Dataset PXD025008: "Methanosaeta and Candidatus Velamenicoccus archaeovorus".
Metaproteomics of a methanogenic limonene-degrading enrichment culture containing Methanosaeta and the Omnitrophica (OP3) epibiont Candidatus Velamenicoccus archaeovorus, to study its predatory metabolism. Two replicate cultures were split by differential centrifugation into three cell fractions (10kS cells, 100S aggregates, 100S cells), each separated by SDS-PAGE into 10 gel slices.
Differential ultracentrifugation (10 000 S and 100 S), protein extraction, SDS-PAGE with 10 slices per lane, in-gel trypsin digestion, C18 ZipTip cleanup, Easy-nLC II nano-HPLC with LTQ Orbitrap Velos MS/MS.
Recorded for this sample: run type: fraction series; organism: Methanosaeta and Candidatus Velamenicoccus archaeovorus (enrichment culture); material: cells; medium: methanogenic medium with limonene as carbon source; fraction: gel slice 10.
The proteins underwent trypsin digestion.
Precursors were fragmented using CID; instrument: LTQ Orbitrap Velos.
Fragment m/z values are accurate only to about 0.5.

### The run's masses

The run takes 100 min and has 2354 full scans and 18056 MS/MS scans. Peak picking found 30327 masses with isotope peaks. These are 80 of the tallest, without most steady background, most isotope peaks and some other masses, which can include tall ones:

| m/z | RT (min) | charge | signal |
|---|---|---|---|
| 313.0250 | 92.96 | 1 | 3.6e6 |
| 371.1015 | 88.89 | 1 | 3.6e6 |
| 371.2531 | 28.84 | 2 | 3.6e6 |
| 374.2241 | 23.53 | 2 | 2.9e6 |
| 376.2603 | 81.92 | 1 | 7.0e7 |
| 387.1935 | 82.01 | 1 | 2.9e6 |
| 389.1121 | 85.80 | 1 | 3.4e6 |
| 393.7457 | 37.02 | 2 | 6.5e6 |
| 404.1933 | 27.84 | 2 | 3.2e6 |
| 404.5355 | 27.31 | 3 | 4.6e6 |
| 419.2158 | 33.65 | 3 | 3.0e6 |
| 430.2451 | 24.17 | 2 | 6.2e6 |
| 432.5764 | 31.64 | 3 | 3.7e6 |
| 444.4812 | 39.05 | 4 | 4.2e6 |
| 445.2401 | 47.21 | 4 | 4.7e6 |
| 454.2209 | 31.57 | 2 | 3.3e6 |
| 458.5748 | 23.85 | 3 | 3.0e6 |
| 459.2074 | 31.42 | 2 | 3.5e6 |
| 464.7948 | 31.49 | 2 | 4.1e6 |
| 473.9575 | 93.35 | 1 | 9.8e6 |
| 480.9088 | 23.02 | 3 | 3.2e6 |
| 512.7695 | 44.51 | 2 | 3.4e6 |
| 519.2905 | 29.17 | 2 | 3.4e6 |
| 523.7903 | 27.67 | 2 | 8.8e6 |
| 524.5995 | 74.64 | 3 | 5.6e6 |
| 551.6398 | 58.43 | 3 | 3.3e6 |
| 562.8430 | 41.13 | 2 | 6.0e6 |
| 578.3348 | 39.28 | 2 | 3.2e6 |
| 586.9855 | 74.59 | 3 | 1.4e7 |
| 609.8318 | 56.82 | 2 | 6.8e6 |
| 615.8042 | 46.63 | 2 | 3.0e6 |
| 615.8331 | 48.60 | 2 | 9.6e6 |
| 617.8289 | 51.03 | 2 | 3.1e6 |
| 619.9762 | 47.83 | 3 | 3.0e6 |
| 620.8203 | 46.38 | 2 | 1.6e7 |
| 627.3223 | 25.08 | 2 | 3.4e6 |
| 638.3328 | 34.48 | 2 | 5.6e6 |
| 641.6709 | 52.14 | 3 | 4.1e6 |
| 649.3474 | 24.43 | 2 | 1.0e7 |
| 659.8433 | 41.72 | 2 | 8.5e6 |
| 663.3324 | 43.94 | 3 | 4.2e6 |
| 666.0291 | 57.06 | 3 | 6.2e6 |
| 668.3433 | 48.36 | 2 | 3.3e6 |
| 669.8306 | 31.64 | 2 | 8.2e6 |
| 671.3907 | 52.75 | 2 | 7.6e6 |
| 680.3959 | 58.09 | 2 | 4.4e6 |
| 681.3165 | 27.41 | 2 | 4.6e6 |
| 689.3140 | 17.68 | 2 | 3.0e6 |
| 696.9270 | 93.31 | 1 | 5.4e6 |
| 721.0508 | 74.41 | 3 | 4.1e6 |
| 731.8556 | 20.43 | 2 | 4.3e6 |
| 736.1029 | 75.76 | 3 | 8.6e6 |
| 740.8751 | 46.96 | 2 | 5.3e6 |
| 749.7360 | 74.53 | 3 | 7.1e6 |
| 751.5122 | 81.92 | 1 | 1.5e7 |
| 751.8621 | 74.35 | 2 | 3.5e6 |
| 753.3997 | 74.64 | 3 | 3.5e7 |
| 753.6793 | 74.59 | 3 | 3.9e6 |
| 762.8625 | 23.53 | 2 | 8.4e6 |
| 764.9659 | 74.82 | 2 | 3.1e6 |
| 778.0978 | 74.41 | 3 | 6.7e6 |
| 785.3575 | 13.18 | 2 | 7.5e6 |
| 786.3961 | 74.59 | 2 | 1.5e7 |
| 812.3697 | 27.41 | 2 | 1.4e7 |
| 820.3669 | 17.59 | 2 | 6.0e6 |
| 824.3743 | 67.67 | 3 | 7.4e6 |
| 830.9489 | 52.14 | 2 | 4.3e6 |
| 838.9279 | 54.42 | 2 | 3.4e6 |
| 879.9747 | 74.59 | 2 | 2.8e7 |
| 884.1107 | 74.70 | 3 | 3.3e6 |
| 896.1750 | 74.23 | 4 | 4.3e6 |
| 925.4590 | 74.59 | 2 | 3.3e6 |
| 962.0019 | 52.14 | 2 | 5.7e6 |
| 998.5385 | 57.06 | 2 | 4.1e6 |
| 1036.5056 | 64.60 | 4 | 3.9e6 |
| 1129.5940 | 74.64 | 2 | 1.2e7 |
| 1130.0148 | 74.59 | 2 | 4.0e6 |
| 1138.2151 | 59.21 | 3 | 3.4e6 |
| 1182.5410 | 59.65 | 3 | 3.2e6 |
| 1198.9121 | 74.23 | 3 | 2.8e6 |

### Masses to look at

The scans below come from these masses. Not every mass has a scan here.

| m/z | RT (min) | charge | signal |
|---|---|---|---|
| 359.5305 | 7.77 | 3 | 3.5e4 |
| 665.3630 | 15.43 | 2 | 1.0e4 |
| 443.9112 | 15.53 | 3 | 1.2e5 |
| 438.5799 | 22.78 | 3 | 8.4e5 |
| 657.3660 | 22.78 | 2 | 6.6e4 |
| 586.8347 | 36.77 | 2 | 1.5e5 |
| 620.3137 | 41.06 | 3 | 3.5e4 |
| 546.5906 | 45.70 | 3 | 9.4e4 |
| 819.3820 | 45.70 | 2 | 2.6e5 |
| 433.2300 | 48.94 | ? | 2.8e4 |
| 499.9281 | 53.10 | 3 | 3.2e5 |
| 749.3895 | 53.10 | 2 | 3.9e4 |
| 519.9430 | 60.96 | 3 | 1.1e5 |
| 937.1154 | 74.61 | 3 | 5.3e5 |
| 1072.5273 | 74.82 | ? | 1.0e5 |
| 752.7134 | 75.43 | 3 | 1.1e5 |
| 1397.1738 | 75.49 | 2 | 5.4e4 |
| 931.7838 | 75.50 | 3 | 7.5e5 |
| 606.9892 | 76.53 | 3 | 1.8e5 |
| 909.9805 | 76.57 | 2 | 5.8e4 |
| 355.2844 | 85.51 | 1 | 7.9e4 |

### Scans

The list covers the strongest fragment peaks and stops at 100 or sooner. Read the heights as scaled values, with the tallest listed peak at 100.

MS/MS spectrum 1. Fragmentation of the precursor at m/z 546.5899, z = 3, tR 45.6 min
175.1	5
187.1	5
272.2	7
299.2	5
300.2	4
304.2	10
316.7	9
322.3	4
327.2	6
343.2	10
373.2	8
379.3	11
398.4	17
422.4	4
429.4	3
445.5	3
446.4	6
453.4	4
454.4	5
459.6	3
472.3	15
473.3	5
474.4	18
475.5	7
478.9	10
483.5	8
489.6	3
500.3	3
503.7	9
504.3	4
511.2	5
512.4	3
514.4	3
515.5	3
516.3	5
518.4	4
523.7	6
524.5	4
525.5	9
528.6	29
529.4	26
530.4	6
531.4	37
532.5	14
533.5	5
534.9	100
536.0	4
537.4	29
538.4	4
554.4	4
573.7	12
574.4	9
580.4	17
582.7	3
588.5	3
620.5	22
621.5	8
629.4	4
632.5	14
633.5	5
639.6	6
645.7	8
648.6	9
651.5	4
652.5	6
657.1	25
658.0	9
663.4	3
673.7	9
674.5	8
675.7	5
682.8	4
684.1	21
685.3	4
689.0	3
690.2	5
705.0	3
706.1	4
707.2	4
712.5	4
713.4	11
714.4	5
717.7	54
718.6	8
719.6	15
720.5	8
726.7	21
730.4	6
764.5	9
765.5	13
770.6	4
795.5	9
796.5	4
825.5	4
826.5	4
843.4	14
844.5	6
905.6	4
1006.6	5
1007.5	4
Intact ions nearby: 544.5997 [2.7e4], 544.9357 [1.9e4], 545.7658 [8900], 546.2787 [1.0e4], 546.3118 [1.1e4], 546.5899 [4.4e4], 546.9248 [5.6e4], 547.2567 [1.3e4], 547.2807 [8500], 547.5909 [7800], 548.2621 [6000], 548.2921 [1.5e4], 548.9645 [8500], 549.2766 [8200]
Leading candidate: DASGNEVGIYTGMAPR
Estimated probability: 0.99
What each peak is: 175.1 [y1] | 187.1 [b2] | 272.2 [y2] | 316.7 [y6++] | 343.2 [y3] | 398.4 [y7++] | 474.4 [y4] | 475.5 [y4 M+1] | 503.7 [b10++] | 531.4 [y5] | 532.5 [y5 M+1] | 574.4 [b6] | 632.5 [y6] | 633.5 [y6 M+1] | 648.6 [b13++] | 684.1 [b14++] | 717.7 [y14-H2O++] | 726.7 [y14++] | 730.4 [b8] | 795.5 [y7] | 796.5 [y7 M+1] | 843.4 [b9] | 844.5 [b9 M+1] | 1006.6 [b10] | 1007.5 [b10 M+1]

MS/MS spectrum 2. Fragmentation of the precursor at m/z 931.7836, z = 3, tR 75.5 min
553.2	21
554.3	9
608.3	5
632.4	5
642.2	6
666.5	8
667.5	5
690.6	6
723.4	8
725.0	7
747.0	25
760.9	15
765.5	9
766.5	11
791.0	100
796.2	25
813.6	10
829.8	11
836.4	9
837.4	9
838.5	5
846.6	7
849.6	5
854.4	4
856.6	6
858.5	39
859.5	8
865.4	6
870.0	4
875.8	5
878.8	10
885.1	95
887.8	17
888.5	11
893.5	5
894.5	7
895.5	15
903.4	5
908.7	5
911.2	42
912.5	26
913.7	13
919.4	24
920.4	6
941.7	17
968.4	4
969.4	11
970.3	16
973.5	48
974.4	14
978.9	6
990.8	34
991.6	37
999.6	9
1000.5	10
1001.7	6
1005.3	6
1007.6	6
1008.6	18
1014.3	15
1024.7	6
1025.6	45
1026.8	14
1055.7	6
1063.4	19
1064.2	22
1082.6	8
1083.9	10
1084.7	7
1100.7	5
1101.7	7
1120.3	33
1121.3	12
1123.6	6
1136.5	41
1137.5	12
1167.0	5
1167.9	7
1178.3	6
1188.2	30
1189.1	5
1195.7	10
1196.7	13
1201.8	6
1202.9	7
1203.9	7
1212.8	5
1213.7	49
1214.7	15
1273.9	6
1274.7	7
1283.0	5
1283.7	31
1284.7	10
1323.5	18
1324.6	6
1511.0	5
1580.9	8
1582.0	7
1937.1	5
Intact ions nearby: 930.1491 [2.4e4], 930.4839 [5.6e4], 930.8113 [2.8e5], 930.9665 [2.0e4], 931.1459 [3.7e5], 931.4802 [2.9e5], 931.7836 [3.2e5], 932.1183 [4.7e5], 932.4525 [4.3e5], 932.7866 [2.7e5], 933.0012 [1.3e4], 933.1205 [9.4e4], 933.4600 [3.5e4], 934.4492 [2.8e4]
Leading candidate: NIGNDISVVIGMPSLFYDPENVDER
Estimated probability: 0.99
What each peak is: 632.4 [y5] | 747.0 [b15-H2O++] | 791.0 [y13++] | 813.6 [b8] | 829.8 [b16++] | 856.6 [y14++] | 858.5 [y7] | 859.5 [y7 M+1] | 885.1 [y15++] | 894.5 [b9-H2O] | 895.5 [b9-NH3] | 911.2 [b17++] | 912.5 [b9] | 941.7 [y16++] | 973.5 [y8] | 974.4 [y8 M+1] | 990.8 [y17++] | 1007.6 [b10-H2O] | 1025.6 [b10] | 1082.6 [b11] | 1083.9 [y19++] | 1136.5 [y9] | 1137.5 [y9 M+1] | 1188.2 [b22++] | 1213.7 [b12] | 1214.7 [b12 M+1] | 1274.7 [y23-H2O++] | 1283.7 [y10 or y23++] | 1580.9 [y13] | 1582.0 [y13 M+1]

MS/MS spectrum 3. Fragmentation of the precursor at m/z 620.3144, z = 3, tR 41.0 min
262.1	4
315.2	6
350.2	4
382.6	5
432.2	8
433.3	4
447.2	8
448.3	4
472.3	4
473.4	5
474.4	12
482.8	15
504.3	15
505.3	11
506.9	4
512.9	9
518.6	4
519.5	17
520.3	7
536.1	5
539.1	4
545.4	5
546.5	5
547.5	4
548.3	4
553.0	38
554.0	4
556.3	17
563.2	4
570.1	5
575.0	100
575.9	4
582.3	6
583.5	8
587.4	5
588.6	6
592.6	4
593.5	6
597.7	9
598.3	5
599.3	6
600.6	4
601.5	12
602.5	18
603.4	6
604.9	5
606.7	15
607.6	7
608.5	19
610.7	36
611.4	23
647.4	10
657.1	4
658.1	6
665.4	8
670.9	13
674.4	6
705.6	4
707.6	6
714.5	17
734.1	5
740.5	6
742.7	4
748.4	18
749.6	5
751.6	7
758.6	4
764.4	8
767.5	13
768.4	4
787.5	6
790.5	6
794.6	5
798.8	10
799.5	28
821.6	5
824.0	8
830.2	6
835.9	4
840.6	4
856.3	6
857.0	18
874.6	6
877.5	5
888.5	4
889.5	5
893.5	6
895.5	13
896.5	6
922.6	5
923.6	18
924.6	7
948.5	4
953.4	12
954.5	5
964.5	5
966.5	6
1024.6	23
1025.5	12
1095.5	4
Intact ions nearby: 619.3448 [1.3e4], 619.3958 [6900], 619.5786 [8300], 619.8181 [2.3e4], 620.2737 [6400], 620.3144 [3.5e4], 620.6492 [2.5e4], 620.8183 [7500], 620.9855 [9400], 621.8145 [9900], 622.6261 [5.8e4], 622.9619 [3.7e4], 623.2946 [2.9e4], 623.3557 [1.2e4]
Leading candidate: GHITGQAVEAFTQSGIDK
Estimated probability: 0.99
What each peak is: 432.2 [y4] | 447.2 [b9++] | 482.8 [b10++] | 519.5 [y5] | 520.3 [y5 M+1] | 556.3 [b11++] | 597.7 [y11++ or b12-H2O++] | 601.5 [y17+++] | 606.7 [b12++] | 647.4 [y6] | 665.4 [b7] | 670.9 [b13++] | 714.5 [b14++] | 748.4 [y7] | 764.4 [b8] | 767.5 [y15-H2O++] | 799.5 [b16++] | 857.0 [b17++] | 893.5 [b9] | 895.5 [y8] | 896.5 [y8 M+1] | 964.5 [b10] | 966.5 [y9] | 1095.5 [y10]

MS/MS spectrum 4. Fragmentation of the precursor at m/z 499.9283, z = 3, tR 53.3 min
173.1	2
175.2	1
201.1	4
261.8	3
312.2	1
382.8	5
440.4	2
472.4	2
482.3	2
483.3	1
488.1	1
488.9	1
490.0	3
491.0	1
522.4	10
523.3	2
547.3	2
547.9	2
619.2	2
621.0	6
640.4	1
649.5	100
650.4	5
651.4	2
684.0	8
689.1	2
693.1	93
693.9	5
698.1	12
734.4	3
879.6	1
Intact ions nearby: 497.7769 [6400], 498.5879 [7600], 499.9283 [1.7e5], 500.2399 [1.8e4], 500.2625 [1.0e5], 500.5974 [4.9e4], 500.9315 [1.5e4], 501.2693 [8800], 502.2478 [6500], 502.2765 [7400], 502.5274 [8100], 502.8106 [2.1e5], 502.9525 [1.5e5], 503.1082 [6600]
Leading candidate: ISGFDVDLEPIHR
Estimated probability: 0.99
What each peak is: 173.1 [a2] | 175.2 [y1] | 201.1 [b2] | 261.8 [y4++] | 312.2 [y2] | 382.8 [y6++] | 490.0 [y8++] | 522.4 [y4] | 523.3 [y4 M+1] | 547.3 [y9++] | 621.0 [y10++] | 649.5 [y11++] | 684.0 [y12-H2O++] | 693.1 [y12++] | 734.4 [b7]

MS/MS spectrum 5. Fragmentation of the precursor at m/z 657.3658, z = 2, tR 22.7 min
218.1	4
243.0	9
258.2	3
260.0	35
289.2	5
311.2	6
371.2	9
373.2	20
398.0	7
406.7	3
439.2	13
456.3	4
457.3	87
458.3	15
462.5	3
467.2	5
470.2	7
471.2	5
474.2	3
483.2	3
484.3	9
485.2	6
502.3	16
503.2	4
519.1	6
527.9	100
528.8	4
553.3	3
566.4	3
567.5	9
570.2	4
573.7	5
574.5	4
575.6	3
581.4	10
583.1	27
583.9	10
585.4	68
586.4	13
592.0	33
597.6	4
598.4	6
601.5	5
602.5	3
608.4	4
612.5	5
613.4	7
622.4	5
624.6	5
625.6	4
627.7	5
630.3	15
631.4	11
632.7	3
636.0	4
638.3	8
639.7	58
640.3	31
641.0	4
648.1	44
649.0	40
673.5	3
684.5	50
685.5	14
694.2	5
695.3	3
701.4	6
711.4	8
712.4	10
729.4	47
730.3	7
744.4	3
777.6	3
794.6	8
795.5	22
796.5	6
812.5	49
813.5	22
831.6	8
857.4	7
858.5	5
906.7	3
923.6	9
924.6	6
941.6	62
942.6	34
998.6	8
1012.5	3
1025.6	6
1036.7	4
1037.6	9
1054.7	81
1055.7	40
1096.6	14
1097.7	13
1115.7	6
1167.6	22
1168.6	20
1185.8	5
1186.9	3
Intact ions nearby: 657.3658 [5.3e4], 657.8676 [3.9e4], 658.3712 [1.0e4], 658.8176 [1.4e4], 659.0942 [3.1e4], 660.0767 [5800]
Leading candidate: MQLEQVKPAAAK
Estimated probability: 0.99
What each peak is: 218.1 [y2] | 243.0 [b2-NH3] | 260.0 [b2] | 289.2 [y3] | 373.2 [b3] | 439.2 [y5-H2O] | 457.3 [y5] | 458.3 [y5 M+1] | 474.2 [a4] | 484.3 [b4-H2O] | 502.3 [b4] | 503.2 [b4 M+1] | 527.9 [y10++] | 585.4 [y6] | 586.4 [y6 M+1] | 592.0 [y11++] | 613.4 [b5-NH3] | 630.3 [b5] | 648.1 [parent-H2O++] | 684.5 [y7] | 685.5 [y7 M+1] | 711.4 [b6-H2O] | 712.4 [b6-NH3] | 729.4 [b6] | 730.3 [b6 M+1] | 795.5 [y8-NH3] | 796.5 [y8-NH3 M+1] | 812.5 [y8] | 813.5 [y8 M+1] | 857.4 [b7] | 923.6 [y9-H2O] | 941.6 [y9] | 942.6 [y9 M+1] | 1025.6 [b9] | 1036.7 [y10-H2O] | 1037.6 [y10-NH3] | 1054.7 [y10] | 1055.7 [y10 M+1] | 1096.6 [b10] | 1167.6 [b11] | 1168.6 [b11 M+1]

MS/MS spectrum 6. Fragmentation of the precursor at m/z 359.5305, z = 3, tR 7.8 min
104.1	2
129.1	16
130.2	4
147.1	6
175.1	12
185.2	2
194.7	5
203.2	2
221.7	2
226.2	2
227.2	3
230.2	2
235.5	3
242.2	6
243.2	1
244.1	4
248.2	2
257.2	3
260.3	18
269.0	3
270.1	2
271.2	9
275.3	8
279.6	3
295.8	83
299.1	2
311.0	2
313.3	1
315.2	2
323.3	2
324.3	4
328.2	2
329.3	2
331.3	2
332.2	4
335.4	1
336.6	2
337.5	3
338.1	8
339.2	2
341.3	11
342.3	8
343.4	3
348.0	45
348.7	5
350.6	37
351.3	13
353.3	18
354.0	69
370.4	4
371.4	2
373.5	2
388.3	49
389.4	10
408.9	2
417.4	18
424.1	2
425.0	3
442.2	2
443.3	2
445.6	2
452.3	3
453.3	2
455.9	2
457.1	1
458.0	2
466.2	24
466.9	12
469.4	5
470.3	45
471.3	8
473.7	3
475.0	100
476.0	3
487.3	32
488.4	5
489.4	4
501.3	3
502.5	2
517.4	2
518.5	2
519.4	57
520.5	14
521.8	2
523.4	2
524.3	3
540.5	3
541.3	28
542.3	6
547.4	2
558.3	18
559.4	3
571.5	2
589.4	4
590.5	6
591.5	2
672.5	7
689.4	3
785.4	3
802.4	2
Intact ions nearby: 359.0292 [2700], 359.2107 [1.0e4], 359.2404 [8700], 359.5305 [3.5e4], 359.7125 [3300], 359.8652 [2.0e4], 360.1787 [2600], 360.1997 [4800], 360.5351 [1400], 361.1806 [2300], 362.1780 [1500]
Leading candidate: KDNEAMLKK
Estimated probability: 0.99
What each peak is: 104.1 [M immonium] | 226.2 [b2-H2O] | 227.2 [b2-NH3] | 257.2 [y2-H2O] | 260.3 [y4++] | 275.3 [y2] | 295.8 [y5++] | 341.3 [b3-NH3] | 351.3 [y6-H2O++] | 354.0 [parent-H2O+++] | 370.4 [y3-H2O] | 388.3 [y3] | 389.4 [y3 M+1] | 417.4 [y7++] | 475.0 [y8++] | 487.3 [b4] | 488.4 [b4 M+1] | 519.4 [y4] | 520.5 [y4 M+1] | 541.3 [b5-NH3] | 542.3 [b5-NH3 M+1] | 558.3 [b5] | 559.4 [b5 M+1] | 590.5 [y5] | 591.5 [y5 M+1] | 689.4 [b6] | 802.4 [b7]

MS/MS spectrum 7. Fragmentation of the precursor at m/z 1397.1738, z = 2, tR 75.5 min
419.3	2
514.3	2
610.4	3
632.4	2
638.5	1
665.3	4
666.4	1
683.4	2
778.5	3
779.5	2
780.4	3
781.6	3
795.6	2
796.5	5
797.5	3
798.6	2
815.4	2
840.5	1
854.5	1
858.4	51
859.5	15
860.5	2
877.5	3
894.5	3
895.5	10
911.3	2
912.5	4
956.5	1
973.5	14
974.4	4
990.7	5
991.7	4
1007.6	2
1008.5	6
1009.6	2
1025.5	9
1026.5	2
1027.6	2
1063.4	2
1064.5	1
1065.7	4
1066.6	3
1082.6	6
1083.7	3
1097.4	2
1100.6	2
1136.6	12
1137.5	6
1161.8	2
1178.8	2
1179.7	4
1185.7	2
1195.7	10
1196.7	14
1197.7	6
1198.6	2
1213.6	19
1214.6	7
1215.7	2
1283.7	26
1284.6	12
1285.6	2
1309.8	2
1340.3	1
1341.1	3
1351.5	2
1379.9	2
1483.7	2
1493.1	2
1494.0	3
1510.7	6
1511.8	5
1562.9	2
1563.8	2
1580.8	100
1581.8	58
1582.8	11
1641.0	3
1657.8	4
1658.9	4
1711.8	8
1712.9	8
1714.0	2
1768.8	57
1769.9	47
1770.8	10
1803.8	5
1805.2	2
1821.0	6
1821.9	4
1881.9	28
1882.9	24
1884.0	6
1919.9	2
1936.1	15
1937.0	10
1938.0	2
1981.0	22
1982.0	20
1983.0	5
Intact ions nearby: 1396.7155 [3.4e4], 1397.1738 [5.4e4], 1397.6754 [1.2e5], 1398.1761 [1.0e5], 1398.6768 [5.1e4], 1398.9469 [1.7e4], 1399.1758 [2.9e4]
Same neutral mass as scan 2, in a different charge state and at about the same time. Recurring here: scan 2's b10, b11, b12, y5, y7, y8, y9 and y13.
Leading candidate: NIGNDISVVIGMPSLFYDPENVDER
Estimated probability: 0.99
What each peak is: 419.3 [y3] | 514.3 [b5] | 610.4 [b6-NH3] | 632.4 [y5] | 796.5 [b8-NH3] | 797.5 [b8-NH3 M+1] | 858.4 [y7] | 859.5 [y7 M+1] | 894.5 [b9-H2O] | 895.5 [b9-NH3] | 912.5 [b9] | 973.5 [y8] | 974.4 [y8 M+1] | 1007.6 [b10-H2O] | 1008.5 [b10-NH3] | 1009.6 [b10-NH3 M+1] | 1025.5 [b10] | 1026.5 [b10 M+1] | 1065.7 [b11-NH3] | 1066.6 [b11-NH3 M+1] | 1082.6 [b11] | 1083.7 [b11 M+1] | 1136.6 [y9] | 1137.5 [y9 M+1] | 1195.7 [b12-H2O] | 1196.7 [b12-NH3] | 1197.7 [b12-NH3 M+1] | 1213.6 [b12] | 1214.6 [b12 M+1] | 1283.7 [y10] | 1284.6 [y10 M+1] | 1510.7 [b15] | 1511.8 [b15 M+1] | 1562.9 [y13-H2O] | 1580.8 [y13] | 1581.8 [y13 M+1] | 1641.0 [b16-NH3] | 1657.8 [b16] | 1658.9 [b16 M+1] | 1711.8 [y14] | 1712.9 [y14 M+1] | 1768.8 [y15] | 1769.9 [y15 M+1] | 1821.0 [b17] | 1821.9 [b17 M+1] | 1881.9 [y16] | 1882.9 [y16 M+1] | 1936.1 [b18] | 1937.0 [b18 M+1] | 1981.0 [y17] | 1982.0 [y17 M+1]

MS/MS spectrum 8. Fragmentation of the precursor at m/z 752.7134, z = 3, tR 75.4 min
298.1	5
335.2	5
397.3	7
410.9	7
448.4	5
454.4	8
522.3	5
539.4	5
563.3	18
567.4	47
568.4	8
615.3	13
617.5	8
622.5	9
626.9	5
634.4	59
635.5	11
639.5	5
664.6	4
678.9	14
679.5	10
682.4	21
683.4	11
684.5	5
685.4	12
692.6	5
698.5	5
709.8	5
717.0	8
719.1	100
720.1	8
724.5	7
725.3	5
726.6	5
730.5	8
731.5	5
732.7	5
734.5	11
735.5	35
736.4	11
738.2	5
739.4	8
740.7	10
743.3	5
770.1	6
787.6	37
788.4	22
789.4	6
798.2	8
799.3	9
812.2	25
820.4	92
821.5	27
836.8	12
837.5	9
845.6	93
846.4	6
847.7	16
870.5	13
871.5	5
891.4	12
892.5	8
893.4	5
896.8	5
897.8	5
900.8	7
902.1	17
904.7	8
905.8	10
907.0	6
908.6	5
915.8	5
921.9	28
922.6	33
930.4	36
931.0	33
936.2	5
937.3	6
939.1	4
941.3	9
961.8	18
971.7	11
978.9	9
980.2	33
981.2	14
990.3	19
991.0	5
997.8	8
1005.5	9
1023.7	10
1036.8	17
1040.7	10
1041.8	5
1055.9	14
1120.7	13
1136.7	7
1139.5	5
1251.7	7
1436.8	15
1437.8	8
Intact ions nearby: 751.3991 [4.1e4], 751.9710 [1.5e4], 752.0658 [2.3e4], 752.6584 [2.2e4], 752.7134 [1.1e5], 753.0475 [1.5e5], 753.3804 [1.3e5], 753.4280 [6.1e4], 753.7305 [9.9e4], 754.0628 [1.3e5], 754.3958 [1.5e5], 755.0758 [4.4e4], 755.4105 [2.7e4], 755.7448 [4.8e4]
Leading candidate: IAIVGIDPEDIDNAWADLGMK
Estimated probability: 0.99
What each peak is: 335.2 [y3] | 397.3 [b4] | 448.4 [y4] | 454.4 [b5] | 539.4 [a6] | 563.3 [y5] | 567.4 [b6] | 568.4 [b6 M+1] | 634.4 [y6] | 635.5 [y6 M+1] | 682.4 [b7] | 719.1 [b14++] | 739.4 [y13++] | 787.6 [y14++] | 812.2 [b15++] | 820.4 [y7] | 821.5 [y7 M+1] | 845.6 [y15++] | 847.7 [b16++] | 891.4 [y8] | 892.5 [y8 M+1] | 902.1 [y16++] | 908.6 [b9] | 930.4 [y17++] | 961.8 [b18++] | 980.2 [y18++] | 990.3 [b19++] | 1005.5 [y9] | 1023.7 [b10] | 1036.8 [y19++] | 1055.9 [b20++] | 1120.7 [y10] | 1136.7 [b11] | 1251.7 [b12] | 1436.8 [b14] | 1437.8 [b14 M+1]

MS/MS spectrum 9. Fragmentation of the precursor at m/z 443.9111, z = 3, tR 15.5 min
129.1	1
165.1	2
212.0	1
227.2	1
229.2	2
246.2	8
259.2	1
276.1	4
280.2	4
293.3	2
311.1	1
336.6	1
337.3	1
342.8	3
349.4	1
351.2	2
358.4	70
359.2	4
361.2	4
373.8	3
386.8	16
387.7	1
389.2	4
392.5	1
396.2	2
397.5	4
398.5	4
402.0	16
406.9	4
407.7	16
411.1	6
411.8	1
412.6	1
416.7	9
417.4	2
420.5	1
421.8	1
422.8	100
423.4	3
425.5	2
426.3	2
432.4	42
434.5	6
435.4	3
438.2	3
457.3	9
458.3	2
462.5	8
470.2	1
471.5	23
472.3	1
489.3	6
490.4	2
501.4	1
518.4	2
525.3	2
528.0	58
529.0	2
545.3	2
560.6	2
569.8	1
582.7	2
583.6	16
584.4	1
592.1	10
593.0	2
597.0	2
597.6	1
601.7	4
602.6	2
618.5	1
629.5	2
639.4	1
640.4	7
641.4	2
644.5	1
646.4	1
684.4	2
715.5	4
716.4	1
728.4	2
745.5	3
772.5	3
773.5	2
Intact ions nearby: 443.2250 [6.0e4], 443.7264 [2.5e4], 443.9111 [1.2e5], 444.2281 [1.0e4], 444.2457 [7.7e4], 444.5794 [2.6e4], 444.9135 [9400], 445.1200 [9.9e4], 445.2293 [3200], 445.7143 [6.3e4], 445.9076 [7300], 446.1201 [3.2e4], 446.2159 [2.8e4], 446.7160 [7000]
Compared with scan 5, this peptide measures about 15.99 Da heavier. The peaks in common include scan 5's y5, y7, y10++ and y11++. Shifted by that mass: scan 5's b2 to 276.1, b3 to 389.2, b4 to 518.4, b6 to 745.5.
Leading candidate: M(ox)QLEQVKPAAAK
Estimated probability: 0.99
What each peak is: 276.1 [b2] | 293.3 [y6++] | 342.8 [y7++] | 361.2 [a3] | 389.2 [b3] | 406.9 [y8++] | 457.3 [y5] | 458.3 [y5 M+1] | 471.5 [y9++] | 518.4 [b4] | 528.0 [y10++] | 583.6 [b11-H2O++ or y11-NH3++] | 592.1 [y11++] | 684.4 [y7] | 745.5 [b6]

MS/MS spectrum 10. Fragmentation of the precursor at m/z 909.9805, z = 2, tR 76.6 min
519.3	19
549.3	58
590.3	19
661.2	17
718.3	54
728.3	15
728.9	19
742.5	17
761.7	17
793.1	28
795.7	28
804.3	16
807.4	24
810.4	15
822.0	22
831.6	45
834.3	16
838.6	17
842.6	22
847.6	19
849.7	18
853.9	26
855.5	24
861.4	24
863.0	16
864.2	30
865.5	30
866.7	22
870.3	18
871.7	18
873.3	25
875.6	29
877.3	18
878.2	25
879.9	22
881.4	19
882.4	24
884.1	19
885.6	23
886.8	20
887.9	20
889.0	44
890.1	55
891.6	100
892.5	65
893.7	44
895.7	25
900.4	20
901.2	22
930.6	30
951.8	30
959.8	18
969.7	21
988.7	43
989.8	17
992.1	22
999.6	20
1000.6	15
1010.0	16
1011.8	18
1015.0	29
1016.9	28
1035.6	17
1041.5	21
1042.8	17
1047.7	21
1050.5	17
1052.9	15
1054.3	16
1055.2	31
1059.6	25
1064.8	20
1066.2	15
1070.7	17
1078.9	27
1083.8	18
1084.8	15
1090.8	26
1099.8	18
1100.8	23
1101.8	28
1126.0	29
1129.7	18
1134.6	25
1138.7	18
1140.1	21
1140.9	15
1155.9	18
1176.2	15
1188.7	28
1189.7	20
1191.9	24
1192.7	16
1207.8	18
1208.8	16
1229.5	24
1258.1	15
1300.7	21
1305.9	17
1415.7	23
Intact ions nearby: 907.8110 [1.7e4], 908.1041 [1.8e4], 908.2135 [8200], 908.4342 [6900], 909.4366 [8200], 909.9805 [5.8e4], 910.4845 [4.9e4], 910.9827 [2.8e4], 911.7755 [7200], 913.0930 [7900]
Leading candidate: SVIDVFVEVLQADAGTR
Estimated probability: 0.99
What each peak is: 519.3 [y5] | 590.3 [y6] | 718.3 [y7] | 742.5 [b7-H2O] | 831.6 [y8] | 901.2 [parent-H2O++] | 930.6 [y9] | 988.7 [b9] | 989.8 [b9 M+1] | 1059.6 [y10] | 1083.8 [b10-H2O] | 1084.8 [b10-H2O M+1] | 1101.8 [b10] | 1300.7 [b12] | 1305.9 [y12] | 1415.7 [b13]

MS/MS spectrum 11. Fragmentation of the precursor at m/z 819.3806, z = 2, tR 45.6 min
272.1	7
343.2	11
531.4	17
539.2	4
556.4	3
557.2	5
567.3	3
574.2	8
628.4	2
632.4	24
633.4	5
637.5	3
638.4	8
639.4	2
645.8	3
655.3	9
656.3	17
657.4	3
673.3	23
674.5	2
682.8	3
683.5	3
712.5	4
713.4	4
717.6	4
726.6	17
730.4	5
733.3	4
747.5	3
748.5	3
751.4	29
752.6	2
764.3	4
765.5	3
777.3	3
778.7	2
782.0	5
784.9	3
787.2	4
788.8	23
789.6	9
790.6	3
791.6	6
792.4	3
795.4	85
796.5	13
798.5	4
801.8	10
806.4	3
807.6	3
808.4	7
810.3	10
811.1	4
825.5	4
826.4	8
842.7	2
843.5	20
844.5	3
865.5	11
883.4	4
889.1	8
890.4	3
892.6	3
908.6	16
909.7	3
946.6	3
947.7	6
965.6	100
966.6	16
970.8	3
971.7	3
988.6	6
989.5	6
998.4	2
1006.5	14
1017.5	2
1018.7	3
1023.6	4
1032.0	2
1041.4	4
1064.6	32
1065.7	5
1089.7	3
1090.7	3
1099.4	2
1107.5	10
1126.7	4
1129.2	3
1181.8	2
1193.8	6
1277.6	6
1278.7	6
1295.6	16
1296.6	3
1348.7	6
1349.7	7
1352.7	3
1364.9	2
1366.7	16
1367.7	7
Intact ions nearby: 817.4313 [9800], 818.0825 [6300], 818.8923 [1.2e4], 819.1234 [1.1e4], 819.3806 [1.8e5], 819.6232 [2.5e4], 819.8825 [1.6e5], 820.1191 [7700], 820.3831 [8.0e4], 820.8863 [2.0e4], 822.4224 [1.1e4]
The same neutral mass as scan 1, at another charge and at about the same time. Shared peaks include scan 1's b8, b9, b10, y3, y5, y6, y7 and y14++.
Leading candidate: DASGNEVGIYTGMAPR
Estimated probability: 0.99
What each peak is: 343.2 [y3] | 531.4 [y5] | 556.4 [b6-H2O] | 557.2 [b6-NH3] | 574.2 [b6] | 632.4 [y6] | 633.4 [y6 M+1] | 655.3 [b7-H2O] | 656.3 [b7-NH3] | 657.4 [b7-NH3 M+1] | 673.3 [b7] | 674.5 [b7 M+1] | 713.4 [b8-NH3] | 726.6 [y14++] | 730.4 [b8] | 795.4 [y7] | 796.5 [y7 M+1] | 810.3 [parent-H2O++] | 825.5 [b9-H2O] | 826.4 [b9-NH3] | 843.5 [b9] | 844.5 [b9 M+1] | 908.6 [y8] | 909.7 [y8 M+1] | 965.6 [y9] | 966.6 [y9 M+1] | 988.6 [b10-H2O] | 1006.5 [b10] | 1064.6 [y10] | 1065.7 [y10 M+1] | 1107.5 [b11] | 1193.8 [y11] | 1277.6 [b13-H2O] | 1295.6 [b13] | 1296.6 [b13 M+1] | 1348.7 [b14-H2O] | 1349.7 [b14-NH3] | 1366.7 [b14] | 1367.7 [b14 M+1]

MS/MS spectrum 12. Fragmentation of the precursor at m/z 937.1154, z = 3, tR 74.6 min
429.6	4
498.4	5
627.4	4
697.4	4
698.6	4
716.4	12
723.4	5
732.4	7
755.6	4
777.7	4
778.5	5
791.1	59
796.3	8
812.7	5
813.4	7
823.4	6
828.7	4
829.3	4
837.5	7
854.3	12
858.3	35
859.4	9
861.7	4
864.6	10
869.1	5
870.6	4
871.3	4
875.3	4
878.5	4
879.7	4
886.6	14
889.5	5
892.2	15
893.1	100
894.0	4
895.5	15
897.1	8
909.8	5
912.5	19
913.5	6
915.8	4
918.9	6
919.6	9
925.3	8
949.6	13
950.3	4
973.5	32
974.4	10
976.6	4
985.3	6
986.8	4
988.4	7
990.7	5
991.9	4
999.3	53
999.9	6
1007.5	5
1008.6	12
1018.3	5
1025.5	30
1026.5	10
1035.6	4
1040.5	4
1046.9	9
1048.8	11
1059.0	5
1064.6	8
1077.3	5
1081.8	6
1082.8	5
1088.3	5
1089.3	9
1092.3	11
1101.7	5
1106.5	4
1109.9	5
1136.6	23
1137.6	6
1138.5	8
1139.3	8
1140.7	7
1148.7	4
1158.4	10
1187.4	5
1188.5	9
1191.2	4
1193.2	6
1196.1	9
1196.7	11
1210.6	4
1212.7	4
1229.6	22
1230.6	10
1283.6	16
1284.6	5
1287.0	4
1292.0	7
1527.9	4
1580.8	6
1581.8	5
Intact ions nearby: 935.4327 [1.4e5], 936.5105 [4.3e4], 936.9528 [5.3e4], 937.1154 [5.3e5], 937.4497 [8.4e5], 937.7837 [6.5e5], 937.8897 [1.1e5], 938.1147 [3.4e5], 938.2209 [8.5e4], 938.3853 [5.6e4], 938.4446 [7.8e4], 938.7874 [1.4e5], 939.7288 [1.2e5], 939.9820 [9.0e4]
Relative to scan 7, the neutral mass is about 15.99 Da heavier. The peaks in common include that scan's b9, b10, y7, y8, y9, y10 and y13. Shifted by that mass: that scan's b12 to 1229.6.
Leading candidate: NIGNDISVVIGM(ox)PSLFYDPENVDER
Estimated probability: 0.99
What each peak is: 627.4 [b6] | 791.1 [y13++] | 796.3 [b8-NH3] | 813.4 [b8] | 837.5 [b16++] | 858.3 [y7] | 859.4 [y7 M+1] | 864.6 [y14++] | 893.1 [y15++] | 895.5 [b9-NH3] | 912.5 [b9] | 913.5 [b9 M+1] | 949.6 [y16++] | 973.5 [y8] | 974.4 [y8 M+1] | 999.3 [y17++] | 1007.5 [b10-H2O] | 1008.6 [b10-NH3] | 1025.5 [b10] | 1026.5 [b10 M+1] | 1048.8 [y18++] | 1064.6 [b11-H2O] | 1092.3 [y19++] | 1136.6 [y9] | 1148.7 [y20++] | 1196.1 [b22++] | 1229.6 [b12] | 1230.6 [b12 M+1] | 1283.6 [y10] | 1284.6 [y10 M+1] | 1580.8 [y13] | 1581.8 [y13 M+1]

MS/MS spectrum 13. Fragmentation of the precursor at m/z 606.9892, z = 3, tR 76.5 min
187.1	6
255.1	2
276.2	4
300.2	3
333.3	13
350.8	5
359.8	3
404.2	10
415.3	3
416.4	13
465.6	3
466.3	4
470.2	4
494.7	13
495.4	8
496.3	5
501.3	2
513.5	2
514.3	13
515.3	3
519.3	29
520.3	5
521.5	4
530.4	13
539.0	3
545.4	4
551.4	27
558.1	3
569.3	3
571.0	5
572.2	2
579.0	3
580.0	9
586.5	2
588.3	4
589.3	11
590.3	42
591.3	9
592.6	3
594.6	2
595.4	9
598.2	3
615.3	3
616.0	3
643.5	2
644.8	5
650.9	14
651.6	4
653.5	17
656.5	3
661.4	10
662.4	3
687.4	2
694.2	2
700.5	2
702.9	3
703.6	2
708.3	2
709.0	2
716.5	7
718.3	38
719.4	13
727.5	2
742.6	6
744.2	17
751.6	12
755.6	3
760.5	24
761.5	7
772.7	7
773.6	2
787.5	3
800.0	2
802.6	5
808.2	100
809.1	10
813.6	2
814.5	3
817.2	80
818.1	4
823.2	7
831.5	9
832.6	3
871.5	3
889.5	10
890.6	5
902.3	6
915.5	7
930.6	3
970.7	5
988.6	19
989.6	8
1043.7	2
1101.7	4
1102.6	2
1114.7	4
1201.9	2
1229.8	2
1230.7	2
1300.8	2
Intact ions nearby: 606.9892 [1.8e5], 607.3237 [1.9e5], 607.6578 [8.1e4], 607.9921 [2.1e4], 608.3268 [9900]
Same neutral mass as scan 10, in a different charge state and at about the same time. Shared peaks include that scan's b9, b10, b12, y5, y6, y7, y8 and y9.
Leading candidate: SVIDVFVEVLQADAGTR
Estimated probability: 0.99
What each peak is: 187.1 [b2] | 276.2 [y2] | 300.2 [b3] | 333.3 [y3] | 404.2 [y4] | 415.3 [b4] | 416.4 [y8++] | 494.7 [b9++] | 501.3 [y5-H2O] | 514.3 [b5] | 515.3 [b5 M+1] | 519.3 [y5] | 520.3 [y5 M+1] | 530.4 [y10++] | 551.4 [b10++] | 580.0 [y11++] | 590.3 [y6] | 591.3 [y6 M+1] | 650.9 [b12++] | 653.5 [y12++] | 661.4 [b6] | 662.4 [b6 M+1] | 702.9 [y13++] | 718.3 [y7] | 719.4 [y7 M+1] | 744.2 [b14++] | 751.6 [y14-H2O++] | 760.5 [b7] | 761.5 [b7 M+1] | 808.2 [y15-H2O++] | 817.2 [y15++] | 831.5 [y8] | 832.6 [y8 M+1] | 871.5 [b8-H2O] | 889.5 [b8] | 890.6 [b8 M+1] | 930.6 [y9] | 988.6 [b9] | 989.6 [b9 M+1] | 1101.7 [b10] | 1102.6 [b10 M+1] | 1229.8 [b11] | 1300.8 [b12]

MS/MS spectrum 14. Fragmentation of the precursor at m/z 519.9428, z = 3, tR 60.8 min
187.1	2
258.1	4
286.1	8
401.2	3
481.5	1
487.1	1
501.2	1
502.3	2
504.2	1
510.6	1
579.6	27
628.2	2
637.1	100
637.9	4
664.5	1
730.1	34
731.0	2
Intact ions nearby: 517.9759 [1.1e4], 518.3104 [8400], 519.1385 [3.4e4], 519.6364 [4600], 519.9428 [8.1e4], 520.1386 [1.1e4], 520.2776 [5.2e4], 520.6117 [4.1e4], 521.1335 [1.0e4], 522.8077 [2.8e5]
Leading candidate: VWDPVSEIKDIEK
Estimated probability: 0.90
What each peak is: 286.1 [b2] | 401.2 [b3] | 579.6 [y10++] | 637.1 [y11++] | 730.1 [y12++]

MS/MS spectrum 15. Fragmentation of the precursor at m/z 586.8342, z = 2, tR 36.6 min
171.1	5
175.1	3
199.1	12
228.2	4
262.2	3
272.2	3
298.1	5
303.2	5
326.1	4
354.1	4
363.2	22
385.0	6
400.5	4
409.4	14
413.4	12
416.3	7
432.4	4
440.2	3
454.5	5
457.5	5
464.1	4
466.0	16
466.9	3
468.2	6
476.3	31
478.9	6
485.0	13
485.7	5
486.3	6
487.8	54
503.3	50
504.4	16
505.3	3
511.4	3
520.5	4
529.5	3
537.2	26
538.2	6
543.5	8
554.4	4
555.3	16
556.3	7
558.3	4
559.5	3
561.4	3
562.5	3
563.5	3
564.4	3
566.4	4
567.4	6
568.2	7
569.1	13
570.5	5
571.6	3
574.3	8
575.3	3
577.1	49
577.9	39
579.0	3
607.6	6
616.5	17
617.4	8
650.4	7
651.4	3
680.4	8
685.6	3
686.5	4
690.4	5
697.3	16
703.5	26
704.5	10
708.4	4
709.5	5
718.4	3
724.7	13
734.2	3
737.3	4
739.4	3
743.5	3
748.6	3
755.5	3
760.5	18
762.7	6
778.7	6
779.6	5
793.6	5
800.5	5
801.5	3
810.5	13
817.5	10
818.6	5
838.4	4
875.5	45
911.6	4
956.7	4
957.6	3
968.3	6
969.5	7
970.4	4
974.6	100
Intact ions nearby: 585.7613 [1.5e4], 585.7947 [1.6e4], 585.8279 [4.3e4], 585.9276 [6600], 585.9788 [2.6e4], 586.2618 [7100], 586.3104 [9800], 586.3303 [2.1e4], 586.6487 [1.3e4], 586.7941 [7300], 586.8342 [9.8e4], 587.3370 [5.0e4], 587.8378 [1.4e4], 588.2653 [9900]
Leading candidate: VVVDGNIITSR
Estimated probability: 0.50
Competing matches: VVVDGNLITSR - 0.50
What each peak is for the first candidate: 175.1 [y1] | 199.1 [b2] | 262.2 [y2] | 363.2 [y3] | 413.4 [b4] | 476.3 [y4] | 487.8 [y9++] | 537.2 [y10++] | 566.4 [b6-H2O] | 567.4 [b6-NH3] | 680.4 [b7-NH3] | 697.3 [b7] | 703.5 [y6] | 704.5 [y6 M+1] | 760.5 [y7] | 810.5 [b8] | 875.5 [y8] | 911.6 [b9] | 974.6 [y9]

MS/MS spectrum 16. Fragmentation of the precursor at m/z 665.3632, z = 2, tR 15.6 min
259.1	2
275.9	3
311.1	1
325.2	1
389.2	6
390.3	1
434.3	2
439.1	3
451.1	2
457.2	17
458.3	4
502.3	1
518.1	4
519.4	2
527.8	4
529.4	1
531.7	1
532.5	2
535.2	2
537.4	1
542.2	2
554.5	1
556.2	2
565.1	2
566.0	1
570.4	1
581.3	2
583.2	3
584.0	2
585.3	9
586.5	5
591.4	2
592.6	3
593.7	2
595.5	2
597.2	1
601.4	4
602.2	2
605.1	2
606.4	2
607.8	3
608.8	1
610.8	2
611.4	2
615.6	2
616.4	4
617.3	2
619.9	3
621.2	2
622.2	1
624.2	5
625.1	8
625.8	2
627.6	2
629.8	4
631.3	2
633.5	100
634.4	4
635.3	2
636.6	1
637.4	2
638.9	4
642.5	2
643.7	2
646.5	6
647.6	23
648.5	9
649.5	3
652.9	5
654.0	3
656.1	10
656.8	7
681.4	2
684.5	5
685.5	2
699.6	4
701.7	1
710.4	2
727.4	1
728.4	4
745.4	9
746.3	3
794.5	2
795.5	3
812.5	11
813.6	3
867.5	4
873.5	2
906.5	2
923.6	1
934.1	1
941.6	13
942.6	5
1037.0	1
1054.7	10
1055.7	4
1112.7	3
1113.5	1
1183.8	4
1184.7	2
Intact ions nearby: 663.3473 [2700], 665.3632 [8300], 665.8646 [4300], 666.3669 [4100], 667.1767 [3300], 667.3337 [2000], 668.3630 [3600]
The same neutral mass as scan 9, at another charge and at about the same time. Recurring here: that scan's b3, b6, y5, y7 and y10++.
Leading candidate: M(ox)QLEQVKPAAAK
Estimated probability: 0.99
What each peak is: 389.2 [b3] | 390.3 [b3 M+1] | 457.2 [y5] | 458.3 [y5 M+1] | 527.8 [y10++] | 585.3 [y6] | 656.1 [parent-H2O++] | 684.5 [y7] | 685.5 [y7 M+1] | 728.4 [b6-NH3] | 745.4 [b6] | 746.3 [b6 M+1] | 795.5 [y8-NH3] | 812.5 [y8] | 813.6 [y8 M+1] | 941.6 [y9] | 942.6 [y9 M+1] | 1054.7 [y10] | 1055.7 [y10 M+1] | 1112.7 [b10] | 1113.5 [b10 M+1]

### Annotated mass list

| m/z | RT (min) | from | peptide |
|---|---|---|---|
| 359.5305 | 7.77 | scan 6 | KDNEAMLKK |
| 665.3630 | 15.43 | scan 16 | M(ox)QLEQVKPAAAK |
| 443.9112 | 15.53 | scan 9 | M(ox)QLEQVKPAAAK |
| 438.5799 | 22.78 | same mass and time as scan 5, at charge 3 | MQLEQVKPAAAK |
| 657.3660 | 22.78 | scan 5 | MQLEQVKPAAAK |
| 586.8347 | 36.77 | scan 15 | VVVDGNIITSR (I or L uncertain) |
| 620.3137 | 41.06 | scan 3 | GHITGQAVEAFTQSGIDK |
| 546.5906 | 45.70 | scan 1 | DASGNEVGIYTGMAPR |
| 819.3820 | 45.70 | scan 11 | DASGNEVGIYTGMAPR |
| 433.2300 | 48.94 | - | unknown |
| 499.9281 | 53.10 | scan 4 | ISGFDVDLEPIHR |
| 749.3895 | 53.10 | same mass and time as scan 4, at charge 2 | ISGFDVDLEPIHR |
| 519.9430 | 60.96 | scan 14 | VWDPVSEIKDIEK |
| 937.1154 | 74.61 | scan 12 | NIGNDISVVIGM(ox)PSLFYDPENVDER |
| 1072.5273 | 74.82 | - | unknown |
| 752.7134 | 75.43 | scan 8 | IAIVGIDPEDIDNAWADLGMK |
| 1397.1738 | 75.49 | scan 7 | NIGNDISVVIGMPSLFYDPENVDER |
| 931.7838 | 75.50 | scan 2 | NIGNDISVVIGMPSLFYDPENVDER |
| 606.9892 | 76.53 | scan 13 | SVIDVFVEVLQADAGTR |
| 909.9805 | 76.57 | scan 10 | SVIDVFVEVLQADAGTR |
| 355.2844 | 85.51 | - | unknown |